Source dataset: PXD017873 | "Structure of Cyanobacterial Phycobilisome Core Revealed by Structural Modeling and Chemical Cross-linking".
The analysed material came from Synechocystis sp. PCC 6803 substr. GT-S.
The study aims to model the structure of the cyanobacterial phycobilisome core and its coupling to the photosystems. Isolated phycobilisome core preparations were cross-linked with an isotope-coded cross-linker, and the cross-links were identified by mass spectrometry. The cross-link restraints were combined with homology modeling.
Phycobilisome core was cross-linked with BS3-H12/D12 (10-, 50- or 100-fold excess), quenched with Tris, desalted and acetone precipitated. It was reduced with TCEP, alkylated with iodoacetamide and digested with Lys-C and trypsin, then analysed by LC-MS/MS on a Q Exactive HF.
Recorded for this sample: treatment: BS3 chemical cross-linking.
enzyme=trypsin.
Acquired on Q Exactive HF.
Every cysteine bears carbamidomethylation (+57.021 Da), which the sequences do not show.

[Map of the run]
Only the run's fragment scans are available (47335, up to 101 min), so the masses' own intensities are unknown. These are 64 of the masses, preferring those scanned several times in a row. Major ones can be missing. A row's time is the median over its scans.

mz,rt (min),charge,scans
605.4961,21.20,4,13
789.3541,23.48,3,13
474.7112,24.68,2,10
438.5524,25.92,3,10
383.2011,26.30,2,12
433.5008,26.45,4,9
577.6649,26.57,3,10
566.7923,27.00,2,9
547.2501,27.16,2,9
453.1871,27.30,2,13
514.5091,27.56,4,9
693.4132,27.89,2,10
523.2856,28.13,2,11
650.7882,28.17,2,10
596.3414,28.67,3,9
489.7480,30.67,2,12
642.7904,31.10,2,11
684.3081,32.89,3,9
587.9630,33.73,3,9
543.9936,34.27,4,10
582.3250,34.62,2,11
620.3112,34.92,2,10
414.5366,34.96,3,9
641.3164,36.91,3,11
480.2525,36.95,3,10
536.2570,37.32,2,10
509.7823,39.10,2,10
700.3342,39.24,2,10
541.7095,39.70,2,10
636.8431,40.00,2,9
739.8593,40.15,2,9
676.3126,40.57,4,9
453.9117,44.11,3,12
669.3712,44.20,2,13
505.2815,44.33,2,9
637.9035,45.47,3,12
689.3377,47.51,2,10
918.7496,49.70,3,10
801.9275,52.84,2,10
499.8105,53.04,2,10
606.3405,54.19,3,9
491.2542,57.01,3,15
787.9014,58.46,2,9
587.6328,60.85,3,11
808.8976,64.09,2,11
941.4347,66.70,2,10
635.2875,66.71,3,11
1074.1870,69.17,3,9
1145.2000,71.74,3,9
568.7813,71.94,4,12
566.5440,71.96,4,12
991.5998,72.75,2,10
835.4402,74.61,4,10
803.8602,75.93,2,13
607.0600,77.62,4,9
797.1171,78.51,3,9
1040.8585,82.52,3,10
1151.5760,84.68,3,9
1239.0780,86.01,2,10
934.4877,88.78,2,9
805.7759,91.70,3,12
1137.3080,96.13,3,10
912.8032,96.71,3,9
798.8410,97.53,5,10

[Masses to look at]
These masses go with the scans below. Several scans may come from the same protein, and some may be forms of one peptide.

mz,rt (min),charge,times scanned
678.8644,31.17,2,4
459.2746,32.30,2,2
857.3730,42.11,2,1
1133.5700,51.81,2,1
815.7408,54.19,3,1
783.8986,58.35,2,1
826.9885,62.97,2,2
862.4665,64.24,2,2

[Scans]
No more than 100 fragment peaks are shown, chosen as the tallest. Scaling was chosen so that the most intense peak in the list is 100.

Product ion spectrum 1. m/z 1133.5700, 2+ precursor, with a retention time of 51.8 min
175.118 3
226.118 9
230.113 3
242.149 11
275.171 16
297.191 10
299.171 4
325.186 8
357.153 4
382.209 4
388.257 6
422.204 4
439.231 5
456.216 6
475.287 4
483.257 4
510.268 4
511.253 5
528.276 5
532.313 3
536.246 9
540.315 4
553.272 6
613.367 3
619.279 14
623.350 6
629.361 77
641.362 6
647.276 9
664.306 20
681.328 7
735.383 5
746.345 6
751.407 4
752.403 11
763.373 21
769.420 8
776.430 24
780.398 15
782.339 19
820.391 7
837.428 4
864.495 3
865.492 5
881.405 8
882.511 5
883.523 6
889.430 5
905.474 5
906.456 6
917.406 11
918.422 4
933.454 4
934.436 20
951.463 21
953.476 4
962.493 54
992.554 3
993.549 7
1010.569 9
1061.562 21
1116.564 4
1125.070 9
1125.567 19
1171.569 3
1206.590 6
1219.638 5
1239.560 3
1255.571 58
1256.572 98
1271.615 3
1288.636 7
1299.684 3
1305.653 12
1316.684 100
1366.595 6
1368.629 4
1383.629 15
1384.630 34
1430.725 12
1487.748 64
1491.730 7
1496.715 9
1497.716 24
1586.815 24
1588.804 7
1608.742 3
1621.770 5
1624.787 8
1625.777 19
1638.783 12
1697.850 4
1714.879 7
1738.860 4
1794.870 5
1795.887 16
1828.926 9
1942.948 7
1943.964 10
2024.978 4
Plausible peptides:
- LQTQGLQLQPNYVYSNNER picked at isotope +1, probability 0.98
From: Slr0431 protein (slr0431, Q55113)
Fragment annotation: 175.118 = y1 +R; 619.279 = y5; 782.339 = y6 +Y; 881.405 = y7 +V; 1255.571 = y10 +PNY; 1383.629 = y11 +Q; 1496.715 = y12 +L; 1624.787 = y13 +Q; 1794.870 = y15 +GL; 242.149 = b2 +LQ; 528.276 = b5 +TQG; 641.362 = b6 +L; 769.420 = b7 +Q; 882.511 = b8 +L; 1010.569 = b9 +Q; 1366.595 = y11-NH3; 889.430 = y15-NH3++; 325.186 = b3-H2O; 510.268 = b5-H2O; 511.253 = b5-NH3; 623.350 = b6-H2O; 751.407 = b7-H2O; 752.403 = b7-NH3; 864.495 = b8-H2O; 992.554 = b9-H2O; 993.549 = b9-NH3; 1943.964 = b17-H2O; 613.367 = a6; 299.171 = int. QGL; 865.492 = b8-H2O isotope; 883.523 = b8 isotope; 1256.572 = y10 isotope; 1384.630 = y11 isotope; 1497.716 = y12 isotope; 1625.777 = y13 isotope; 1795.887 = y15 isotope

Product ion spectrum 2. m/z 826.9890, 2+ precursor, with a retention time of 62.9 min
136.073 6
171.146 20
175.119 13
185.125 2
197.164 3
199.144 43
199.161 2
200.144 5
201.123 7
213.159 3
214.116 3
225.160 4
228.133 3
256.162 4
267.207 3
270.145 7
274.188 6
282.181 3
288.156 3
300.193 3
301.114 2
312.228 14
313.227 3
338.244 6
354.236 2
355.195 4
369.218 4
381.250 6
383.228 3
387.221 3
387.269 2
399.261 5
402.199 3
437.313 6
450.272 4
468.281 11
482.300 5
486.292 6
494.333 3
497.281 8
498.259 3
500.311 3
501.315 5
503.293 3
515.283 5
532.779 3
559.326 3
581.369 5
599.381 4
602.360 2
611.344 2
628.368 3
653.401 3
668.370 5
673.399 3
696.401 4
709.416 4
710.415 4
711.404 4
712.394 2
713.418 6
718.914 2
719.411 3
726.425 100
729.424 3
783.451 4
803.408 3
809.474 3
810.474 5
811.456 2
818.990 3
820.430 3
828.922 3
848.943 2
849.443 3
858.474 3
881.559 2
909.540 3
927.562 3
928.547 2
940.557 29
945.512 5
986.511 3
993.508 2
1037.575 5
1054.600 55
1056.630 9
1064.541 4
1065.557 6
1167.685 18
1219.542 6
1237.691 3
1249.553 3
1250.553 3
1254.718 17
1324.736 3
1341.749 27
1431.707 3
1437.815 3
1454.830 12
Plausible peptides:
- VVLSSLNLTPQNIVR, probability 0.99
From: Slr0431 protein (slr0431, Q55113)
Fragment annotation: 175.119 = y1 +R; 274.188 = y2 +V; 387.269 = y3 +I; 501.315 = y4 +N; 726.425 = y6 +PQ; 940.557 = y8 +LT; 1054.600 = y9 +N; 1167.685 = y10 +L; 1254.718 = y11 +S; 1341.749 = y12 +S; 1454.830 = y13 +L; 199.144 = b2 +VV; 312.228 = b3 +L; 399.261 = b4 +S; 486.292 = b5 +S; 599.381 = b6 +L; 713.418 = b7 +N; 1037.575 = y9-NH3; 1237.691 = y11-NH3; 1437.815 = y13-NH3; 718.914 = y13-H2O++; 719.411 = y13-NH3++; 381.250 = b4-H2O; 468.281 = b5-H2O; 581.369 = b6-H2O; 809.474 = b8-NH3; 909.540 = b9-H2O; 171.146 = a2; 201.123 = int. LS; 213.159 = int. VL; 228.133 = int. LN; 270.145 = int. LSS-H2O; 282.181 = int. VLS-H2O; 288.156 = int. LSS; 300.193 = int. VLS; 387.221 = int. VLSS; 402.199 = int. SSLN

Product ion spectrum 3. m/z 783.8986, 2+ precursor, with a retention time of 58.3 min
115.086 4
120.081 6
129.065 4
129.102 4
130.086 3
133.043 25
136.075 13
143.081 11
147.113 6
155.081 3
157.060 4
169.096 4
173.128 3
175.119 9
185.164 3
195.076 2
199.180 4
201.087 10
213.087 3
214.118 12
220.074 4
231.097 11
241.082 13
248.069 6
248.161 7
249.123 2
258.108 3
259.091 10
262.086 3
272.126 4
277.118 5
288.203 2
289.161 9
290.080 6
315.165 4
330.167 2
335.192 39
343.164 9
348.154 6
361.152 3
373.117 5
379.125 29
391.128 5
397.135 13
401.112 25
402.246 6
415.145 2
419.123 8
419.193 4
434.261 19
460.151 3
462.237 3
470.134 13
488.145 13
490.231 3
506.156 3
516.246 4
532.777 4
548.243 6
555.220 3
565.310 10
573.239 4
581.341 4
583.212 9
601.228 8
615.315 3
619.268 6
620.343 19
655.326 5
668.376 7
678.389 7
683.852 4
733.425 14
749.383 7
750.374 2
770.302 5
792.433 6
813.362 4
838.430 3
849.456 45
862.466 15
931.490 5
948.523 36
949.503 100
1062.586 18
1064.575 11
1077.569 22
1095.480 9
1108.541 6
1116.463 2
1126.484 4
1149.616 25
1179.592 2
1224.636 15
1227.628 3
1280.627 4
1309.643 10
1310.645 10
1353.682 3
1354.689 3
Plausible peptides:
- AAAEFEVGNLYINR, probability 0.99
From: L-glutamate gamma-semialdehyde dehydrogenase (putA, P74275)
Fragment annotation: 175.119 = y1 +R; 289.161 = y2 +N; 402.246 = y3 +I; 565.310 = y4 +Y; 678.389 = y5 +L; 792.433 = y6 +N; 849.456 = y7 +G; 948.523 = y8 +V; 1077.569 = y9 +E; 1224.636 = y10 +F; 1353.682 = y11 +E; 143.081 = b2 +AA; 214.118 = b3 +A; 343.164 = b4 +E; 490.231 = b5 +F; 619.268 = b6 +E; 931.490 = y8-NH3; 115.086 = a2; 315.165 = a4; 462.237 = a5; 272.126 = int. AAE; 348.154 = int. AEF; 419.193 = int. AAEF; 120.081 = F immonium; 136.075 = Y immonium; 1354.689 = y11 isotope

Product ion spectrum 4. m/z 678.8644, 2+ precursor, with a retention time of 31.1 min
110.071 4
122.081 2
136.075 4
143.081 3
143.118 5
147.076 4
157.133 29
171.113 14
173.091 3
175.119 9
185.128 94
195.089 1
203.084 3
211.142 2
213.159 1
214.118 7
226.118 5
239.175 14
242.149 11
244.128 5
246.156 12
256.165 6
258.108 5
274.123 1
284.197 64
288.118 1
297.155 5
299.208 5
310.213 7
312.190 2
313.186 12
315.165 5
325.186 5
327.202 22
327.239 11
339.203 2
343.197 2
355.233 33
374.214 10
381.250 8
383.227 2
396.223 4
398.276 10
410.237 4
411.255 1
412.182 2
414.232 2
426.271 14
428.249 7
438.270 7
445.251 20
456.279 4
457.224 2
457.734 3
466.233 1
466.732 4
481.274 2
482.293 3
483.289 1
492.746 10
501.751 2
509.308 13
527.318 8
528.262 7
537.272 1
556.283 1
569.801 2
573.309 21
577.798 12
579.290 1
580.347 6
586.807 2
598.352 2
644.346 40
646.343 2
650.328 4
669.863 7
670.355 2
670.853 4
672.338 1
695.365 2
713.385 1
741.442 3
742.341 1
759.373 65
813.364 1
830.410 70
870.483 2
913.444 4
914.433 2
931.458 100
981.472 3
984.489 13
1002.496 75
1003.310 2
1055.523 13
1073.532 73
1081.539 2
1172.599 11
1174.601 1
Plausible peptides:
- ALVAATADAQAQAR, probability 0.99
From: Slr0431 protein (slr0431, Q55113)
Fragment annotation: 175.119 = y1 +R; 246.156 = y2 +A; 374.214 = y3 +Q; 445.251 = y4 +A; 573.309 = y5 +Q; 644.346 = y6 +A; 759.373 = y7 +D; 830.410 = y8 +A; 931.458 = y9 +T; 466.233 = y9++; 1002.496 = y10 +A; 501.751 = y10++; 1073.532 = y11 +A; 537.272 = y11++; 1172.599 = y12 +V; 586.807 = y12++; 185.128 = b2 +AL; 284.197 = b3 +V; 355.233 = b4 +A; 426.271 = b5 +A; 527.318 = b6 +T; 598.352 = b7 +A; 713.385 = b8 +D; 556.283 = y5-NH3; 742.341 = y7-NH3; 913.444 = y9-H2O; 914.433 = y9-NH3; 457.224 = y9-H2O++; 984.489 = y10-H2O; 492.746 = y10-H2O++; 1055.523 = y11-H2O; 528.262 = y11-H2O++; 577.798 = y12-H2O++; 509.308 = b6-H2O; 580.347 = b7-H2O; 695.365 = b8-H2O; 157.133 = a2; 327.239 = a4; 398.276 = a5; 669.863 = p-H2O++; 670.355 = p-NH3++; 143.081 = int. AA; 143.118 = int. VA-CO; 171.113 = int. VA; 173.091 = int. AT; 213.159 = int. LV; 226.118 = int. AAT-H2O; 242.149 = int. VAA; 244.128 = int. AAT; 258.108 = int. ADA; 288.118 = int. TAD; 315.165 = int. AATA; 343.197 = int. VAAT

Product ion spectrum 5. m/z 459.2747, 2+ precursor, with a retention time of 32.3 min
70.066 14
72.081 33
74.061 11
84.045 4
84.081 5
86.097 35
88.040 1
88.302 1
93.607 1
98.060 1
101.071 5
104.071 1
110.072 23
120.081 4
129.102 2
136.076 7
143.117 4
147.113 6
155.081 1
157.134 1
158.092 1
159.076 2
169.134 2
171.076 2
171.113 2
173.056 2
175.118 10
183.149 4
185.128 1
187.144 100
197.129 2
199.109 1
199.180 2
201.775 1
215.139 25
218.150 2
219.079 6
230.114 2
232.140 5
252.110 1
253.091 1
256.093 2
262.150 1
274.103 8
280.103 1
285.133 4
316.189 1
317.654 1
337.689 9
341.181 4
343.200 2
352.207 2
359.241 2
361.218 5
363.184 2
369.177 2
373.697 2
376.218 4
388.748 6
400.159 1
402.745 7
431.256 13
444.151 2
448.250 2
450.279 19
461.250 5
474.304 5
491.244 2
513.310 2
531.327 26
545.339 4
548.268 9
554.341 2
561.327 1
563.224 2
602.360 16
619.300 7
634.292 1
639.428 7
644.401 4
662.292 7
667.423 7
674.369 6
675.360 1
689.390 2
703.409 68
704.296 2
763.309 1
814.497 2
Plausible peptides:
- TITGAIVSR, probability 0.99
From: L-glutamate gamma-semialdehyde dehydrogenase (putA, P74275)
Fragment annotation: 175.118 = y1 +R; 262.150 = y2 +S; 361.218 = y3 +V; 474.304 = y4 +I; 545.339 = y5 +A; 602.360 = y6 +G; 703.409 = y7 +T; 352.207 = y7++; 215.139 = b2 +TI; 316.189 = b3 +T; 158.092 = y1-NH3; 343.200 = y7-H2O++; 197.129 = b2-H2O; 74.061 = a1; 187.144 = a2; 157.134 = int. AI-CO; 159.076 = int. TG; 185.128 = int. AI; 230.114 = int. TGA; 72.081 = V immonium; 86.097 = L/I immonium

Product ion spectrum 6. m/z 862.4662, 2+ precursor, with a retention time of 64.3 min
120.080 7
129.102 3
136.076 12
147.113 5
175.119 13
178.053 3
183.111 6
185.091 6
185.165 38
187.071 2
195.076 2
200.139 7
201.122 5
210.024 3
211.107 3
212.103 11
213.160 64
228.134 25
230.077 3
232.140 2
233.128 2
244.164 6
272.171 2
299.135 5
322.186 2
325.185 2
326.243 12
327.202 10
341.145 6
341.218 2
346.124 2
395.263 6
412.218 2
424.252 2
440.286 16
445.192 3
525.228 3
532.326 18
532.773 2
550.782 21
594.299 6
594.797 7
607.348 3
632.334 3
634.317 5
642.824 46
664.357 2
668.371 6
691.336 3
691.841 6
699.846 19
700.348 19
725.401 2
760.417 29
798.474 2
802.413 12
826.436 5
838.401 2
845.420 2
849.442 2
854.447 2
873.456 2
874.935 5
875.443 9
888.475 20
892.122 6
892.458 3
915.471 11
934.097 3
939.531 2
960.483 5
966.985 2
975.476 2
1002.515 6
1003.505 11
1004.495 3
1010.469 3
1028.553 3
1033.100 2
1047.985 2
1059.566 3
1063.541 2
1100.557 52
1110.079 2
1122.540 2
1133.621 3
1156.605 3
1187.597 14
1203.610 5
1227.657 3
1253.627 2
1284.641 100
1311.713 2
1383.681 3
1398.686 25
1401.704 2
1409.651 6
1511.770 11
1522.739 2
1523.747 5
Plausible peptides:
- IVINPSPDQPMPLFR, probability 0.99
From: Slr0431 protein (slr0431, Q55113)
Fragment annotation: 175.119 = y1 +R; 322.186 = y2 +F; 532.326 = y4 +PL; 760.417 = y6 +PM; 888.475 = y7 +Q; 1003.505 = y8 +D; 1100.557 = y9 +P; 550.782 = y9++; 1187.597 = y10 +S; 594.299 = y10++; 1284.641 = y11 +P; 642.824 = y11++; 1398.686 = y12 +N; 699.846 = y12++; 1511.770 = y13 +I; 213.160 = b2 +IV; 326.243 = b3 +I; 440.286 = b4 +N; 634.317 = y11-NH3++; 691.336 = y12-NH3++; 607.348 = b6-NH3; 185.165 = a2; 185.091 = int. PS; 200.139 = int. IN-CO; 212.103 = int. NP; 228.134 = int. IN; 299.135 = int. NPS; 325.185 = int. INP; 327.202 = int. VIN; 341.145 = int. PDQ; 412.218 = int. INPS; 424.252 = int. VINP; 525.228 = int. PSPDQ; 120.080 = F immonium; 594.797 = y10++ isotope; 700.348 = y12++ isotope

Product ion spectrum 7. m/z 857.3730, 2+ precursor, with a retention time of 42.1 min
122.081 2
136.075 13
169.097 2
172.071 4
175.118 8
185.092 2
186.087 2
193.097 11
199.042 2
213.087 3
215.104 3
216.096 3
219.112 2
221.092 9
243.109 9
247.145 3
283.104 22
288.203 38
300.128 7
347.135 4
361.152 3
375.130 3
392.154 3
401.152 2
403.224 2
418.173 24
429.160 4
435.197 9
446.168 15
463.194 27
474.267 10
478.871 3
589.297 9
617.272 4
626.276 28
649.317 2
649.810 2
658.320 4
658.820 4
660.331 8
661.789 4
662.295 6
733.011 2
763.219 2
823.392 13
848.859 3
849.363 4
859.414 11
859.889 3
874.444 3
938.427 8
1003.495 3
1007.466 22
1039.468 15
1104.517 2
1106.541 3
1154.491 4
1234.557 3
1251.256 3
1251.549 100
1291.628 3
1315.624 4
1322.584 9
Plausible peptides:
- GYGNAPDTDYADADLR, probability 0.99
From: L-glutamate gamma-semialdehyde dehydrogenase (putA, P74275)
Fragment annotation: 175.118 = y1 +R; 288.203 = y2 +L; 403.224 = y3 +D; 474.267 = y4 +A; 589.297 = y5 +D; 660.331 = y6 +A; 823.392 = y7 +Y; 938.427 = y8 +D; 1039.468 = y9 +T; 1154.491 = y10 +D; 1251.549 = y11 +P; 626.276 = y11++; 1322.584 = y12 +A; 661.789 = y12++; 221.092 = b2 +GY; 392.154 = b4 +GN; 463.194 = b5 +A; 617.272 = y11-H2O++; 375.130 = b4-NH3; 446.168 = b5-NH3; 193.097 = a2; 435.197 = a5; 848.859 = p-NH3++; 169.097 = int. AP; 172.071 = int. GN; 185.092 = int. PD-CO; 186.087 = int. NA; 213.087 = int. PD; 243.109 = int. GNA; 429.160 = int. PDTD; 136.075 = Y immonium; 849.363 = p-NH3++ isotope

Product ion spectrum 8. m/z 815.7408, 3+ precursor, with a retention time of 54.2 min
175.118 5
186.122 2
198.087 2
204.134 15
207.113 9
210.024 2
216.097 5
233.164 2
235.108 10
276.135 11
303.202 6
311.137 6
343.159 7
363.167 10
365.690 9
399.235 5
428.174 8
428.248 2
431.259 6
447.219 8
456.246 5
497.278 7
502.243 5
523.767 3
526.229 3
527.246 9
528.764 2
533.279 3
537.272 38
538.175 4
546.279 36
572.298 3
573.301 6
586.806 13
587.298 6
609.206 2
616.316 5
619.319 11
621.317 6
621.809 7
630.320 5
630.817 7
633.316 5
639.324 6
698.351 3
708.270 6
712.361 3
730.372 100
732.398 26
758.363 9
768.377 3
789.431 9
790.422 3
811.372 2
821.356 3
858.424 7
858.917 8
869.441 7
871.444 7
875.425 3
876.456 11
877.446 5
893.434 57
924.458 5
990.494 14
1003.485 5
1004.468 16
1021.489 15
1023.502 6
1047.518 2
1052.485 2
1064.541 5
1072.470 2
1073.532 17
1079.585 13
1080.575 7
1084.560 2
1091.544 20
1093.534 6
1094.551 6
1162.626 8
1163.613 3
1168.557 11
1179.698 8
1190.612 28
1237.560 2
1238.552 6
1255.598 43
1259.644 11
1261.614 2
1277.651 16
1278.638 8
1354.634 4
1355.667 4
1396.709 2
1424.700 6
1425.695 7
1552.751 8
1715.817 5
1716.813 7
Plausible peptides:
- RLEGYIGSNTVSFQYPSDQVGK, probability 0.99
From: Slr0431 protein (slr0431, Q55113)
Fragment annotation: 204.134 = y2 +GK; 303.202 = y3 +V; 431.259 = y4 +Q; 546.279 = y5 +D; 633.316 = y6 +S; 730.372 = y7 +P; 365.690 = y7++; 893.434 = y8 +Y; 447.219 = y8++; 1021.489 = y9 +Q; 1168.557 = y10 +F; 1255.598 = y11 +S; 399.235 = b3 +RLE; 619.319 = b5 +GY; 732.398 = b6 +I; 789.431 = b7 +G; 876.456 = b8 +S; 990.494 = b9 +N; 1091.544 = b10 +T; 1190.612 = b11 +V; 1277.651 = b12 +S; 639.324 = b12++; 1424.700 = b13 +F; 1552.751 = b14 +Q; 1715.817 = b15 +Y; 858.424 = b15++; 186.122 = y2-H2O; 712.361 = y7-H2O; 875.425 = y8-H2O; 1003.485 = y9-H2O; 1004.468 = y9-NH3; 502.243 = y9-H2O++; 1237.560 = y11-H2O; 1238.552 = y11-NH3; 1073.532 = b10-H2O; 537.272 = b10-H2O++; 586.806 = b11-H2O++; 587.298 = b11-NH3++; 1259.644 = b12-H2O; 630.320 = b12-H2O++; 630.817 = b12-NH3++; 768.377 = b14-NH3++; 1396.709 = a13; 198.087 = int. NT-H2O; 207.113 = int. SF-CO; 216.097 = int. NT; 235.108 = int. SF; 276.135 = int. FQ; 343.159 = int. DQV; 363.167 = int. SFQ; 428.174 = int. PSDQ; 526.229 = int. SFQY; 527.246 = int. PSDQV; 1425.695 = b13 isotope; 1716.813 = b15 isotope

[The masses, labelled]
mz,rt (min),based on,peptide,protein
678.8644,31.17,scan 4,ALVAATADAQAQAR,Slr0431 protein (Q55113)
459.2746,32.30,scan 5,TITGAIVSR,putA
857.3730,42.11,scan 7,GYGNAPDTDYADADLR,putA
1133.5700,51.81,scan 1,LQTQGLQLQPNYVYSNNER picked at isotope +1,Slr0431 protein (Q55113)
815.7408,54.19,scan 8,RLEGYIGSNTVSFQYPSDQVGK,Slr0431 protein (Q55113)
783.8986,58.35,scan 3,AAAEFEVGNLYINR,putA
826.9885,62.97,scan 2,VVLSSLNLTPQNIVR,Slr0431 protein (Q55113)
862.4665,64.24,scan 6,IVINPSPDQPMPLFR,Slr0431 protein (Q55113)

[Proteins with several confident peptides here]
- Scans 1, 2, 4, 6 and 8: 5 peptides of Slr0431 protein (slr0431, Q55113). These scans cover residues 102-142 and 174-217 of its 250 residues.
- Scans 3, 5 and 7: 3 peptides of L-glutamate gamma-semialdehyde dehydrogenase (putA, P74275). These scans cover residues 468-483 and 921-943 of its 990 residues.